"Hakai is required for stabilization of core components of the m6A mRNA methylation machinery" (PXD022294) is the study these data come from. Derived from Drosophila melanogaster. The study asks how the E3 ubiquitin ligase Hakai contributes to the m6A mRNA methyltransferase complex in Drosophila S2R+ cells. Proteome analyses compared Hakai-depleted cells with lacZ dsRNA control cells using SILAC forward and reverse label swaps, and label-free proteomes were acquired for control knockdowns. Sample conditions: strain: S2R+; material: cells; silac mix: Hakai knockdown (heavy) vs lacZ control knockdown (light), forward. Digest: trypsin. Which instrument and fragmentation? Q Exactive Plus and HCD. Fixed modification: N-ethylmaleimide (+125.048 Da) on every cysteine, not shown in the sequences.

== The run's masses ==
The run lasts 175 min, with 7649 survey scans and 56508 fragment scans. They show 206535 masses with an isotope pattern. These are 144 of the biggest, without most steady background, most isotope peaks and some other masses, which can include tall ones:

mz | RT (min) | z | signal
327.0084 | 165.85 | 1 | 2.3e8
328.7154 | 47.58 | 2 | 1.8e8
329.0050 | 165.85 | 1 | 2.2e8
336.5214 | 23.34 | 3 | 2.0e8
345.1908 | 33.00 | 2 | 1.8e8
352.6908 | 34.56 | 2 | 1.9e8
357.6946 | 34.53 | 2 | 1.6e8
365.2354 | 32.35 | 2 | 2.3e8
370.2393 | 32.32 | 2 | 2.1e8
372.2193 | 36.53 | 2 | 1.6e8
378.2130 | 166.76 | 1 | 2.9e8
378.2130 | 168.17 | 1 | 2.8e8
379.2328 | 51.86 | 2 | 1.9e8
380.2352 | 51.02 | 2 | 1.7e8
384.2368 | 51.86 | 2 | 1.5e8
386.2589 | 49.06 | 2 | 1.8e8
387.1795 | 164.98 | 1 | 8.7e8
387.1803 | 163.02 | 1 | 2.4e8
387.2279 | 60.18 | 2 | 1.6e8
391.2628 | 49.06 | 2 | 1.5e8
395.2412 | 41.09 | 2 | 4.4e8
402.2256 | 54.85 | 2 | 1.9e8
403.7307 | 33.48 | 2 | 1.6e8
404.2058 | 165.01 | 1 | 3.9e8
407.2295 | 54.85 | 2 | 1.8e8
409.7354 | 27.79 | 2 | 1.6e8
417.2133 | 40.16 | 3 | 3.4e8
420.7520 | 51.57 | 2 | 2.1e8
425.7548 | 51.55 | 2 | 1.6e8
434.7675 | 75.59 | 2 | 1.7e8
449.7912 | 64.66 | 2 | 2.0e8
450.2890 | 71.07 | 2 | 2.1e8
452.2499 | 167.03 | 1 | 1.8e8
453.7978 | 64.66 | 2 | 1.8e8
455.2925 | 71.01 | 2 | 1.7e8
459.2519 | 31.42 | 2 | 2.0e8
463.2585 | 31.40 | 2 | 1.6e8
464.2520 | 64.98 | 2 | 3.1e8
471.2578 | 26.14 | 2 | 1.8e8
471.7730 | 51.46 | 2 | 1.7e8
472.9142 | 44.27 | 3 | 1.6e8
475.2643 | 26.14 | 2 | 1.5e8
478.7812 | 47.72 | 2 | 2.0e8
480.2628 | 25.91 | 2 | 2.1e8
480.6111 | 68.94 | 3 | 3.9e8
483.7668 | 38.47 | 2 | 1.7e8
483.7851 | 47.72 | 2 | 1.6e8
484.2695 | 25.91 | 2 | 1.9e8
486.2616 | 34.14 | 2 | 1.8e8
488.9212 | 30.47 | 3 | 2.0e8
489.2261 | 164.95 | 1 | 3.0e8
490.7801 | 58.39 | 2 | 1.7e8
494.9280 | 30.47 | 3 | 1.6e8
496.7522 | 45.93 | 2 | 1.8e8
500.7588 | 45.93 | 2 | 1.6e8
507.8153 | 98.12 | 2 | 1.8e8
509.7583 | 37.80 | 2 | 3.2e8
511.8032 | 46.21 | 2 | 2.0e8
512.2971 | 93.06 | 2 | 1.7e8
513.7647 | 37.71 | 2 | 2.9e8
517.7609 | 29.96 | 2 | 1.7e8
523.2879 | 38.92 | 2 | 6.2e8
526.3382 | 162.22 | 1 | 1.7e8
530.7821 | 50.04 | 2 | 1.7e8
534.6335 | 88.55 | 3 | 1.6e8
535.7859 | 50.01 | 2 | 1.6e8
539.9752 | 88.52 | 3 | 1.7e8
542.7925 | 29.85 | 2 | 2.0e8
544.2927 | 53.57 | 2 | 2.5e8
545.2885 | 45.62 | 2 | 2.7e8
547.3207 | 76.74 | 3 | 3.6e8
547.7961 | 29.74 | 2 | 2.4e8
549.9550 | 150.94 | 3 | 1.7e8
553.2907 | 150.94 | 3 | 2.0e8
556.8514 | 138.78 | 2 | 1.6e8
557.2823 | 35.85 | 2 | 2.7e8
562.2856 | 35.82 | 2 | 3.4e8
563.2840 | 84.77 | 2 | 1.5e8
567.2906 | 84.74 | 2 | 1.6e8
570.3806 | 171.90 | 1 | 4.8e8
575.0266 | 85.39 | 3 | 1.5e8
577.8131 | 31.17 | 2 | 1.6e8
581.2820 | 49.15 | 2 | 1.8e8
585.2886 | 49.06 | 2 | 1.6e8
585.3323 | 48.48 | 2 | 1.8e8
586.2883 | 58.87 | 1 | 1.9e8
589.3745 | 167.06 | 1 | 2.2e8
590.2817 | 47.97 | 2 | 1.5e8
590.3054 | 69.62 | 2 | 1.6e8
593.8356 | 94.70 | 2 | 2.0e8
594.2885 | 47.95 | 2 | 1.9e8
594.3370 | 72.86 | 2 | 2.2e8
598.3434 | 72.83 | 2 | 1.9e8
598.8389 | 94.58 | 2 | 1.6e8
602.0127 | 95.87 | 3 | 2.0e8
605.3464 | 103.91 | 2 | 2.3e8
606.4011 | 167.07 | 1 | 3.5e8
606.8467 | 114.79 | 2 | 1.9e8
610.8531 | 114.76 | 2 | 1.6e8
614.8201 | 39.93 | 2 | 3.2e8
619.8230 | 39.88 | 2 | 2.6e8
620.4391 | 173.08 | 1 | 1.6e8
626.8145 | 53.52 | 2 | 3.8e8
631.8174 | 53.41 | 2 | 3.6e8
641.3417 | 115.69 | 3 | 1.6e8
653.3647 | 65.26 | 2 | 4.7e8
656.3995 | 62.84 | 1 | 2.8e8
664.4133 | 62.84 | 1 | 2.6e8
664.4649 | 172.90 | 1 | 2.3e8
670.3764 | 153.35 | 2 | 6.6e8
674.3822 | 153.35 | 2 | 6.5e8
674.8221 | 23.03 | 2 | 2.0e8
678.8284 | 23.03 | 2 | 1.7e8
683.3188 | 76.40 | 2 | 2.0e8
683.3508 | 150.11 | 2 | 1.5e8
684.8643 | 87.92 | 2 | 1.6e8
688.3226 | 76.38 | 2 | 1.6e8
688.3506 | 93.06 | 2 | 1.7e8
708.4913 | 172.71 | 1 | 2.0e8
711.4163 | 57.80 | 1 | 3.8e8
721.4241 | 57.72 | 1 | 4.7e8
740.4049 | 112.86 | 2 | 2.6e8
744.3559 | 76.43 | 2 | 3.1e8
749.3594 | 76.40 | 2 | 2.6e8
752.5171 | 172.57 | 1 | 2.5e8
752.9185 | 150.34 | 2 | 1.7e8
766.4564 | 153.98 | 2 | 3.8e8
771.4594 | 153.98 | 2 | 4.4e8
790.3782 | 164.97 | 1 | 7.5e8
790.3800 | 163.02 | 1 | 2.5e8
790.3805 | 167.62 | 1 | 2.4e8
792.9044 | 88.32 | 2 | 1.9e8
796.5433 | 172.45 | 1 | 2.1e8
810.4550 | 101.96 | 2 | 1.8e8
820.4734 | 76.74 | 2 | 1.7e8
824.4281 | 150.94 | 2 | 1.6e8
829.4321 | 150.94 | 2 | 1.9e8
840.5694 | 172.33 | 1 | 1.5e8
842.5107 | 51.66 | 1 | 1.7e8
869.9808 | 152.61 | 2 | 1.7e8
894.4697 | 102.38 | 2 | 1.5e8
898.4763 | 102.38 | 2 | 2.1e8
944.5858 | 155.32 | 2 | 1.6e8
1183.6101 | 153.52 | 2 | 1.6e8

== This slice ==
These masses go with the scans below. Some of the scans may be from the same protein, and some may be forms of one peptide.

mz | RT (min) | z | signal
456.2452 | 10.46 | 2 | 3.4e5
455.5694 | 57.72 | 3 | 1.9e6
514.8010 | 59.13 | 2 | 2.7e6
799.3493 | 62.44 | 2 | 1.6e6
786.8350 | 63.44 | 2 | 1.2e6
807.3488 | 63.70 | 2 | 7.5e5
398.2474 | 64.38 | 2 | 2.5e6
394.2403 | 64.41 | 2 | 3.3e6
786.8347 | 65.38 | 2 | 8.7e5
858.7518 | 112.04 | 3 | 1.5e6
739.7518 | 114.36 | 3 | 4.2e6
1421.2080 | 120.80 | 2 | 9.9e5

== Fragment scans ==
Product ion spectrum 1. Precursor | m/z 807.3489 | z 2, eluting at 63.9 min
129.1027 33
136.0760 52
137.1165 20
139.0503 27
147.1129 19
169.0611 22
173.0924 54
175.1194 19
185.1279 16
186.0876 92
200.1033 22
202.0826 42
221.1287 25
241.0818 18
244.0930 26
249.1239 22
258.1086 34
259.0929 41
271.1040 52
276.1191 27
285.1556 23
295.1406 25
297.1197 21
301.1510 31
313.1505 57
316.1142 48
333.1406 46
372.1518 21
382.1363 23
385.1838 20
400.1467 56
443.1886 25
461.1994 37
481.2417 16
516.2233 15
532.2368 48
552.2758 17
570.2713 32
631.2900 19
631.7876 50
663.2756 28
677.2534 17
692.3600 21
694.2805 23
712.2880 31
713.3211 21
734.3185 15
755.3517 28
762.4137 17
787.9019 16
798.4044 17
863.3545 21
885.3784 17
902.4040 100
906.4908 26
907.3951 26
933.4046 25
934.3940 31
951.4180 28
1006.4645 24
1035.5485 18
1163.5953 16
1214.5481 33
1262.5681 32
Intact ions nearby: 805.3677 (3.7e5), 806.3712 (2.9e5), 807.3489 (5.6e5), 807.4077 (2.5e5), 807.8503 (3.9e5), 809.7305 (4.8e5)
Top candidate: [Acetyl]-GGNEPTNPAAMAQGQE, probability 35%
Fragment annotation: 139.05 -> b2-H2O, 186.09 -> QG internal, 200.10 -> AQ internal, 244.09 -> NE internal, 258.11 -> y2-H2O, 259.09 -> y2-NH3, 271.10 -> b3, 276.12 -> y2, 295.14 -> PTN-H2O internal, 313.15 -> PTN internal, 316.11 -> y3-NH3, 333.14 -> y3, 372.15 -> a4, 382.14 -> b4-H2O, 385.18 -> AQGQ internal, 400.15 -> b4, 443.19 -> y4-H2O, 461.20 -> y4, 481.24 -> PTNPA internal, 532.24 -> y5, 552.28 -> PTNPAA internal, 570.27 -> PAAMAQ internal, 663.28 -> y6, 694.28 -> b7-H2O, 712.29 -> b7, 734.32 -> y7, 863.35 -> b9-NH3, 885.38 -> y9-NH3, 902.40 -> y9, 933.40 -> b10-H2O, 934.39 -> b10-NH3, 951.42 -> b10, 1214.55 -> y12

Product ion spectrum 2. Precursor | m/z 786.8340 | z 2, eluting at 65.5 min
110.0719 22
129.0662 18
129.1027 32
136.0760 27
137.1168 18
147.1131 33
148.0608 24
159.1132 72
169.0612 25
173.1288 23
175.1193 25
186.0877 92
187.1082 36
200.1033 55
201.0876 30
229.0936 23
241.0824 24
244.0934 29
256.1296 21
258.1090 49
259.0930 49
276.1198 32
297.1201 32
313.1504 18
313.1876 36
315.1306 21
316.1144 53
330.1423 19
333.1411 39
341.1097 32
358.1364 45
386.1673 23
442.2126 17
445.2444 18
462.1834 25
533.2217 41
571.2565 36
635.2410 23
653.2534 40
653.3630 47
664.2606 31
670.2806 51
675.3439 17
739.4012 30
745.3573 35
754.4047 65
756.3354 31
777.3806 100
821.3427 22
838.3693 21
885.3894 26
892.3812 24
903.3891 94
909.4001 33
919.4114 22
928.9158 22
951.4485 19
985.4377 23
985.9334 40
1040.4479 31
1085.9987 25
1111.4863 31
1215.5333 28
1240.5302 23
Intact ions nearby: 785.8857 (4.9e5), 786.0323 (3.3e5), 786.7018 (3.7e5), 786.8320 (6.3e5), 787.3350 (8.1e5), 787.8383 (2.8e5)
Top candidate: GGNEPTNPAAMAQ[Deamidated]GQE, probability 99%
Fragment annotation: 148.06 -> y1, 186.09 -> GQ internal, 201.09 -> AQ[Deamidated] internal, 229.09 -> b3, 244.09 -> NE internal, 258.11 -> y2-H2O, 259.09 -> y2-NH3, 276.12 -> y2, 313.15 -> PTN internal, 315.13 -> y3-H2O, 316.11 -> y3-NH3, 330.14 -> a4, 333.14 -> y3, 341.11 -> b4-NH3, 358.14 -> b4, 386.17 -> AQ[Deamidated]GQ internal, 442.21 -> PAAMA internal, 462.18 -> y4, 533.22 -> y5, 571.26 -> PAAMAQ[Deamidated] internal, 653.25 -> b7-NH3, 664.26 -> y6, 670.28 -> b7, 821.34 -> b9-NH3, 838.37 -> b9, 892.38 -> b10-NH3, 903.39 -> y9, 909.40 -> b10, 1040.45 -> b11, 1111.49 -> b12, 1215.53 -> y12, 1240.53 -> b13

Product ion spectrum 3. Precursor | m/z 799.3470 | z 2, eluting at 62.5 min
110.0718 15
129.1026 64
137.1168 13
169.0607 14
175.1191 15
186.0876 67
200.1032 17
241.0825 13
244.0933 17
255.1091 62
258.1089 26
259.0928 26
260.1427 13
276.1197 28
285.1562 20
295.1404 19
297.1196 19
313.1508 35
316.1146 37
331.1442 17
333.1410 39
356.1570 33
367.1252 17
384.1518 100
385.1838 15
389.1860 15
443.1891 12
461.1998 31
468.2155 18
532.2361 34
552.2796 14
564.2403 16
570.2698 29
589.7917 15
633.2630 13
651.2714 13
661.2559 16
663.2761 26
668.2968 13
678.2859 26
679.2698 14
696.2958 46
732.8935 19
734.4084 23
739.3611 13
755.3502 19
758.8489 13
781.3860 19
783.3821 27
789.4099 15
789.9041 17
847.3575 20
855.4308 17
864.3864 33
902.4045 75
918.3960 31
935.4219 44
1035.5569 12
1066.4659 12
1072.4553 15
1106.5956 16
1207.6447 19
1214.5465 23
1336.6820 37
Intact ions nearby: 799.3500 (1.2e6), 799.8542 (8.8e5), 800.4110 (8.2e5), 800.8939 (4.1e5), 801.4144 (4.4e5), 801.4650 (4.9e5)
Top candidate: [Delta:H(2)C(2)]-GGNEPTNPAAMAQGQE, probability 30%
Fragment annotation: 186.09 -> QG internal, 200.10 -> AQ internal, 244.09 -> NE internal, 255.11 -> b3, 258.11 -> y2-H2O, 259.09 -> y2-NH3, 276.12 -> y2, 295.14 -> PTN-H2O internal, 313.15 -> PTN internal, 316.11 -> y3-NH3, 331.14 -> MAQ internal, 333.14 -> y3, 356.16 -> a4, 367.13 -> b4-NH3, 384.15 -> b4, 385.18 -> AQGQ internal, 443.19 -> y4-H2O, 461.20 -> y4, 532.24 -> y5, 552.28 -> PTNPAA internal, 564.24 -> b6-H2O, 570.27 -> PAAMAQ internal, 663.28 -> y6, 668.30 -> a7, 678.29 -> b7-H2O, 679.27 -> b7-NH3, 696.30 -> b7, 847.36 -> b9-NH3, 864.39 -> b9, 902.40 -> y9, 918.40 -> b10-NH3, 935.42 -> b10, 1066.47 -> b11, 1214.55 -> y12

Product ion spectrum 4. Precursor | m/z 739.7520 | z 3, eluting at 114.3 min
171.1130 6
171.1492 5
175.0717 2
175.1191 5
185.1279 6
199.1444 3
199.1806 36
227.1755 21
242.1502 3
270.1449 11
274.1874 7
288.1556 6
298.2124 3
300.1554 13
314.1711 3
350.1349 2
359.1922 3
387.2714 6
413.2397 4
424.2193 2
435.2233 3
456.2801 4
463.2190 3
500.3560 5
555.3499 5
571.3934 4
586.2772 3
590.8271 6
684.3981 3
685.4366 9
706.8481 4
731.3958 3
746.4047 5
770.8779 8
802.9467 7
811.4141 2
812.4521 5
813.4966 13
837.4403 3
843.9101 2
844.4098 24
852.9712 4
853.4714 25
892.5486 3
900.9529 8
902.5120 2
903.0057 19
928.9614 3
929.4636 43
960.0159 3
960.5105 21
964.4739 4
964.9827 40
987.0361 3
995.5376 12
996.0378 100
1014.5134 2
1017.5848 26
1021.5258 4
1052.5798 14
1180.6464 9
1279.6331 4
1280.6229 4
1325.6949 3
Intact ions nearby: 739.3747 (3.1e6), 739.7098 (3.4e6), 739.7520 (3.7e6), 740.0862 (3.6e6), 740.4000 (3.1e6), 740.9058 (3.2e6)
Top candidate: no peptide assigned
Some peaks fit a peptide that may have been co-isolated: LGEYGFQNALIVR/2 at m/z 740.40, with 171.11 -> b2, 175.12 -> y1, 274.19 -> y2, 300.16 -> b3, 387.27 -> y3, 463.22 -> b4, 500.36 -> y4, 571.39 -> y5, 685.44 -> y6, 813.50 -> y7, 1017.58 -> y9, 1180.65 -> y10

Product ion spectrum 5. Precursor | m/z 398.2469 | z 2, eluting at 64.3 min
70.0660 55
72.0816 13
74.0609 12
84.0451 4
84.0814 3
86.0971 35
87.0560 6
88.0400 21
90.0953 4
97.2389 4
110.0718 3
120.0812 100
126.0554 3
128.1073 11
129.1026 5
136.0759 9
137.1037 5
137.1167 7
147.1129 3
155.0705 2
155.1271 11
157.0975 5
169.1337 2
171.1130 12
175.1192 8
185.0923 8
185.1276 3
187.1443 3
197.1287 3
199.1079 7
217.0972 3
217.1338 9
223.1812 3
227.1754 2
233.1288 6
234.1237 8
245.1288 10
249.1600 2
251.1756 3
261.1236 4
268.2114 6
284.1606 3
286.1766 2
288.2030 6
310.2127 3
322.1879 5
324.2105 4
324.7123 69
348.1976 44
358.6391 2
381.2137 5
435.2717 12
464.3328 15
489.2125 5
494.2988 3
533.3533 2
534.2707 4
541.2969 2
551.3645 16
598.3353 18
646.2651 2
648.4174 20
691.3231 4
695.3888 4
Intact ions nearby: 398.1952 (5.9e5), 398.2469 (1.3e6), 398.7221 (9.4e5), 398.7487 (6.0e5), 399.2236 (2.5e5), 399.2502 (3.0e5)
Top candidate: FPSPVLK[Label:13C(6)15N(2)], probability 98%
Fragment annotation: 70.07 -> imm(P), 72.08 -> imm(V), 86.10 -> imm(L/I), 120.08 -> imm(F), 137.12 -> y1-H2O, 155.13 -> y1, 157.10 -> PS-CO internal, 169.13 -> PV-CO internal, 185.09 -> PS internal, 197.13 -> PV internal, 217.13 -> a2, 245.13 -> b2, 268.21 -> y2, 284.16 -> SPV internal, 310.21 -> PVL internal, 324.71 -> y6 2+, 381.21 -> PSPV internal, 464.33 -> y4, 494.30 -> PSPVL internal, 533.35 -> y5-H2O, 551.36 -> y5, 648.42 -> y6

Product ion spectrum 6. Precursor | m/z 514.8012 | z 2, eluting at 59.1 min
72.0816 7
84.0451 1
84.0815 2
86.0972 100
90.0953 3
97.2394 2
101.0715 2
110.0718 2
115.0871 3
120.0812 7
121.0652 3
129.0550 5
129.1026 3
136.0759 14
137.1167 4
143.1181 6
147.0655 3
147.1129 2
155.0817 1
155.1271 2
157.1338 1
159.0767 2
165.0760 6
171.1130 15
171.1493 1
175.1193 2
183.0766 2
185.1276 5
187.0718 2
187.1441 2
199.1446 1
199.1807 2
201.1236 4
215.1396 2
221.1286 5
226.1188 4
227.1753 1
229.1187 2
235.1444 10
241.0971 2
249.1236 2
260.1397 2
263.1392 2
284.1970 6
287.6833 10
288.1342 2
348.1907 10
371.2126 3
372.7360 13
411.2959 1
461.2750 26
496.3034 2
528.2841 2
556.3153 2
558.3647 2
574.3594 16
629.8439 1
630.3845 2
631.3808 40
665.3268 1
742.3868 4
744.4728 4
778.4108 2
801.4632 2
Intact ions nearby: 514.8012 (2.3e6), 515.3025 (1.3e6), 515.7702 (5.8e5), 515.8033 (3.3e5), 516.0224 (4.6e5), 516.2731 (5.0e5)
Top candidate: no confident match

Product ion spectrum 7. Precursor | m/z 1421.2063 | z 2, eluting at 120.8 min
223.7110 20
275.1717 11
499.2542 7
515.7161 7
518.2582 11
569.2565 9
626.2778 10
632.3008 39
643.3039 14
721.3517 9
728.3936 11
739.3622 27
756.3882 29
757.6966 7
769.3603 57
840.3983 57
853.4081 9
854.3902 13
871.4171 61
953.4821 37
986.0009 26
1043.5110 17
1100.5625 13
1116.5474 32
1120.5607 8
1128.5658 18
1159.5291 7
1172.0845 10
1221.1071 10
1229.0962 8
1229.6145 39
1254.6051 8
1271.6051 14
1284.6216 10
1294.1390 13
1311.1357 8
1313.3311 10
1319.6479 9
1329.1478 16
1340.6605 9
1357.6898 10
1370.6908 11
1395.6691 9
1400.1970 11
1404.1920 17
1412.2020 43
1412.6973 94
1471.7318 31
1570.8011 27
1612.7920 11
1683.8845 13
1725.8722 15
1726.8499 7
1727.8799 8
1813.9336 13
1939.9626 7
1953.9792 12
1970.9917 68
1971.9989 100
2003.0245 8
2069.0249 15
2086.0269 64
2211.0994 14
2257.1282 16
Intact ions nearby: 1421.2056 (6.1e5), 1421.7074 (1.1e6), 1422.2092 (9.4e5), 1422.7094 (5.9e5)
Top candidate: no confident match

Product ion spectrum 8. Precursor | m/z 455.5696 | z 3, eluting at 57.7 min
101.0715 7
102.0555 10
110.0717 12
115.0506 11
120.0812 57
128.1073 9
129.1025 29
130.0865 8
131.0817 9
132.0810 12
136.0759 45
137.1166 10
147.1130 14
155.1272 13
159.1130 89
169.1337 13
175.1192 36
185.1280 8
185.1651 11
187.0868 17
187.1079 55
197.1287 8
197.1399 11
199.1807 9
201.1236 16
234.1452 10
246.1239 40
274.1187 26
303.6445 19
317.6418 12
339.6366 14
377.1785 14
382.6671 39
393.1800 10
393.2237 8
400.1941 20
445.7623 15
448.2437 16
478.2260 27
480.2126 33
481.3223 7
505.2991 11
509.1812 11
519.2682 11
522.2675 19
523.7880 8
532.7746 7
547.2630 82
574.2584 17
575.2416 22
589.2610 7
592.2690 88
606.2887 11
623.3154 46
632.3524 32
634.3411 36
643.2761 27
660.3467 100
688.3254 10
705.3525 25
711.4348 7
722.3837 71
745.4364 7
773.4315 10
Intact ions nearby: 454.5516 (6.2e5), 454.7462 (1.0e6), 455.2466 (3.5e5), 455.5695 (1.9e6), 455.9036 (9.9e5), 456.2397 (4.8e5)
Top candidate: RGDAFLINTSDR, probability 99%
Fragment annotation: 120.08 -> imm(F), 175.12 -> y1, 377.18 -> y3, 400.19 -> b4, 478.23 -> y4, 519.27 -> a5, 547.26 -> b5, 574.26 -> y5-H2O, 575.24 -> y5-NH3, 592.27 -> y5, 632.35 -> a6, 660.35 -> b6, 688.33 -> y6-NH3, 705.35 -> y6, 745.44 -> a7, 773.43 -> b7

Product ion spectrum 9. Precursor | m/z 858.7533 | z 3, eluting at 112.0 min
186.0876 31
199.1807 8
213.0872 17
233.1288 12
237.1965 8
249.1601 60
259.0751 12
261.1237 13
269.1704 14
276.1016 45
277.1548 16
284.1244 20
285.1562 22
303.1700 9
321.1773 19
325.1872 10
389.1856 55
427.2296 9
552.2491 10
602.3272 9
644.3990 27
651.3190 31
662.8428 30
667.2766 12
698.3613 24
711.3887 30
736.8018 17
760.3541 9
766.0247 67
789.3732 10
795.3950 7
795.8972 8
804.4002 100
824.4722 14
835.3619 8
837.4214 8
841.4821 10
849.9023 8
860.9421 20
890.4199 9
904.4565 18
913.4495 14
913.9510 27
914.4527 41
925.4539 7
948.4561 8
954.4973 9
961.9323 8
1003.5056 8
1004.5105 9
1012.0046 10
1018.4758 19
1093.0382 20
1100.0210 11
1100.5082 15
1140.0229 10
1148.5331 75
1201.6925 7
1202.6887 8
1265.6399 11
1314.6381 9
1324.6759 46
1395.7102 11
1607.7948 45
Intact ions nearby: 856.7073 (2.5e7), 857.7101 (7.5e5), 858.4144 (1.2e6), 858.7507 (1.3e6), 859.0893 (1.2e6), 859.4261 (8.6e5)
Top candidate: M[Oxidation]QLYDVSLPDAPTDETHPLISSK selected as M+1, probability 99%
Fragment annotation: 213.09 -> PD internal, 249.16 -> LY-CO internal, 259.08 -> b2-NH3, 276.10 -> b2, 277.15 -> LY internal, 284.12 -> PDA internal, 303.17 -> y3-H2O, 321.18 -> y3, 325.19 -> b3-CH4SO, 389.19 -> b3, 552.25 -> b4, 644.40 -> y6, 662.84 -> y12 2+, 667.28 -> b5, 698.36 -> y13 2+, 789.37 -> b7-CH4SO, 795.40 -> y15-H2O 2+, 795.90 -> y15-H2O 2+ M+1, 804.40 -> y15 2+, 835.36 -> b7-H2O, 860.94 -> y16 2+, 904.46 -> y17 2+, 948.46 -> b8-H2O, 1093.04 -> y20 2+, 1324.68 -> y12, 1395.71 -> y13, 1607.79 -> y15

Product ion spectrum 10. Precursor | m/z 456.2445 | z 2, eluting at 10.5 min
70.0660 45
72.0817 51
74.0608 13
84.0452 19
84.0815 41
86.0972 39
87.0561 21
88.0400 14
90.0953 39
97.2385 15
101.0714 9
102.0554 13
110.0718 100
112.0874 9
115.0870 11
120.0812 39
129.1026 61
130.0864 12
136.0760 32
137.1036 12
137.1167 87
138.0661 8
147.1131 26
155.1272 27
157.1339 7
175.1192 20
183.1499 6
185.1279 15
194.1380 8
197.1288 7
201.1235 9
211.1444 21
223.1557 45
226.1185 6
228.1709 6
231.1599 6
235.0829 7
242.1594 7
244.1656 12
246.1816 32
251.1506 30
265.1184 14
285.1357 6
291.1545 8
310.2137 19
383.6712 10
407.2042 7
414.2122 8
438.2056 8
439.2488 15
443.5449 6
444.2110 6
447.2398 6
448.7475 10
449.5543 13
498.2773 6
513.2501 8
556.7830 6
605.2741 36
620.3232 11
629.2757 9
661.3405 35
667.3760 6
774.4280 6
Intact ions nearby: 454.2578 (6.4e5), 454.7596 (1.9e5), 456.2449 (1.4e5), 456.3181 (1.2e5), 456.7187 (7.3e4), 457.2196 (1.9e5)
Top candidate: HIYTGNAK[Label:13C(6)15N(2)], probability 45%
Fragment annotation: 74.06 -> imm(T), 86.10 -> imm(L/I), 87.06 -> imm(N), 110.07 -> imm(H), 136.08 -> imm(Y), 137.12 -> y1-H2O, 155.13 -> y1, 223.16 -> a2, 251.15 -> b2, 414.21 -> b3, 447.24 -> precursor-H2O 2+, 498.28 -> y5, 661.34 -> y6, 774.43 -> y7

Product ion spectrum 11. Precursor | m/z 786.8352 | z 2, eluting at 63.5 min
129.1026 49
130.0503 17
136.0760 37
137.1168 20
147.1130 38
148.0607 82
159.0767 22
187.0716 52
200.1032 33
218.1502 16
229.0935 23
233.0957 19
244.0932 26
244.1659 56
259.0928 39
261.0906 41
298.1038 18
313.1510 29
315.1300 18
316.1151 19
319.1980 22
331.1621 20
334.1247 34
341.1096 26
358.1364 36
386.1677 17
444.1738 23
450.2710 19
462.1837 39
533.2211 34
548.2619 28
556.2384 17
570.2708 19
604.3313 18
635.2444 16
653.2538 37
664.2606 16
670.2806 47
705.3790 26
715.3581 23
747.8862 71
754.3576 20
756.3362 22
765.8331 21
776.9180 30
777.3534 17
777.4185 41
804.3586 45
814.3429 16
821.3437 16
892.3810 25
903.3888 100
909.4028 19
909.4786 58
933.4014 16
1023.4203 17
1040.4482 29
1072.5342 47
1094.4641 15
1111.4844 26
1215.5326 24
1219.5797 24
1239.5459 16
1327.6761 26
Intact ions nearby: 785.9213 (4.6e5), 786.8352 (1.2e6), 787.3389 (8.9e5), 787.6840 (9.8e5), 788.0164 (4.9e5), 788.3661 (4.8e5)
Same precursor as scan 2, but 2 min earlier. A modification may sit on another residue here, which would move the fragments between the two sites. Shared peaks include scan 2's b11, b12, y1, y4, y5, y6, y9 and y12.
Top candidate: GGNEPTNPAAMAQGQ[Deamidated]E, probability 98%
Fragment annotation: 130.05 -> y1-H2O, 148.06 -> y1, 159.08 -> GQ[Deamidated]-CO internal, 187.07 -> GQ[Deamidated] internal, 200.10 -> AQ internal, 229.09 -> b3, 244.09 -> NE internal, 259.09 -> y2-H2O, 313.15 -> PTN internal, 315.13 -> QGQ[Deamidated] internal, 316.12 -> y3-H2O, 334.12 -> y3, 341.11 -> b4-NH3, 358.14 -> b4, 386.17 -> AQGQ[Deamidated] internal, 444.17 -> y4-H2O, 462.18 -> y4, 533.22 -> y5, 556.24 -> b6, 570.27 -> PAAMAQ internal, 653.25 -> b7-NH3, 664.26 -> y6, 670.28 -> b7, 821.34 -> b9-NH3, 892.38 -> b10-NH3, 903.39 -> y9, 909.40 -> b10, 1023.42 -> b11-NH3, 1040.45 -> b11, 1094.46 -> b12-NH3, 1111.48 -> b12, 1215.53 -> y12, 1239.55 -> b13

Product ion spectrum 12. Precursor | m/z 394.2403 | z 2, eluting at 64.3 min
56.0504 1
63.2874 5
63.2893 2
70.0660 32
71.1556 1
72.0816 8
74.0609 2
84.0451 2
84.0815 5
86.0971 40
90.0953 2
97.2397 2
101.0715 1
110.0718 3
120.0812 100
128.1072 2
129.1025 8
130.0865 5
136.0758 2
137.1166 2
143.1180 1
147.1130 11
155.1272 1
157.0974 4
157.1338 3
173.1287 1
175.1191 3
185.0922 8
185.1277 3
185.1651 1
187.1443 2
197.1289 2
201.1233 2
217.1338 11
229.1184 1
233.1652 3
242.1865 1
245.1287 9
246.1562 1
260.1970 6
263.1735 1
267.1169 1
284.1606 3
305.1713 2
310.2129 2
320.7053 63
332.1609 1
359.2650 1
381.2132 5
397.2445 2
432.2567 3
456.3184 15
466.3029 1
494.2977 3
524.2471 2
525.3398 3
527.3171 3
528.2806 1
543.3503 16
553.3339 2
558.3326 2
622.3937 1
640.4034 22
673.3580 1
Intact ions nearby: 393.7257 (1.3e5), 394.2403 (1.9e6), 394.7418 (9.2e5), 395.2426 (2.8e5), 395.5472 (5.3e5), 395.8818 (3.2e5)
Compared with scan 5, this peptide measures about 8.01 Da lighter. Recurring here: that scan's b2. Moved by the same mass: that scan's y1 to 147.11, y2 to 260.20, y4 to 456.32, y5 to 543.35, y6 to 640.40.
Top candidate: FPSPVLK, probability 99%
Fragment annotation: 70.07 -> imm(P), 72.08 -> imm(V), 84.08 -> imm(K-NH3), 86.10 -> imm(L/I), 120.08 -> imm(F), 129.10 -> y1-H2O, 130.09 -> y1-NH3, 147.11 -> y1, 157.10 -> PS-CO internal, 185.09 -> PS internal, 197.13 -> PV internal, 217.13 -> a2, 242.19 -> y2-H2O, 245.13 -> b2, 260.20 -> y2, 263.17 -> y5-H2O 2+, 284.16 -> SPV internal, 310.21 -> PVL internal, 320.71 -> y6 2+, 332.16 -> b3, 359.27 -> y3, 381.21 -> PSPV internal, 397.24 -> SPVL internal, 456.32 -> y4, 494.30 -> PSPVL internal, 525.34 -> y5-H2O, 528.28 -> b5, 543.35 -> y5, 622.39 -> y6-H2O, 640.40 -> y6

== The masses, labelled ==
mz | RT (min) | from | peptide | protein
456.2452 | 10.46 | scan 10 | HIYTGNAK[Label:13C(6)15N(2)] (only a guess) | Rbbp5, if the peptide is right
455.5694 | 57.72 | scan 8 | RGDAFLINTSDR | Rbbp5
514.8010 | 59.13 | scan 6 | unknown | -
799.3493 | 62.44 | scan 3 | [Delta:H(2)C(2)]-GGNEPTNPAAMAQGQE (only a guess) | CCT3, if the peptide is right
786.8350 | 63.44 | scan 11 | GGNEPTNPAAMAQGQ[Deamidated]E | CCT3
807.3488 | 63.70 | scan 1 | [Acetyl]-GGNEPTNPAAMAQGQE (only a guess) | CCT3, if the peptide is right
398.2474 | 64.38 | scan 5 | FPSPVLK[Label:13C(6)15N(2)] | Rbbp5
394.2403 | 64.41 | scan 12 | FPSPVLK | Rbbp5
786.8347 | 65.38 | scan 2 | GGNEPTNPAAMAQ[Deamidated]GQE | CCT3
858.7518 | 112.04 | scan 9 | M[Oxidation]QLYDVSLPDAPTDETHPLISSK selected as M+1 | Rbbp5
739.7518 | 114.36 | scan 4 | unknown | -
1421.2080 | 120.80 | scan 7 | unknown | -

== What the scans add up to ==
- Scans 5, 8, 9 and 12: 3 peptides of Retinoblastoma-binding protein 5 homolog (Rbbp5, Q9VPH8). These scans cover residues 106-112, 208-219 and 447-469 of its 489 residues. Scan 10 may belong here too.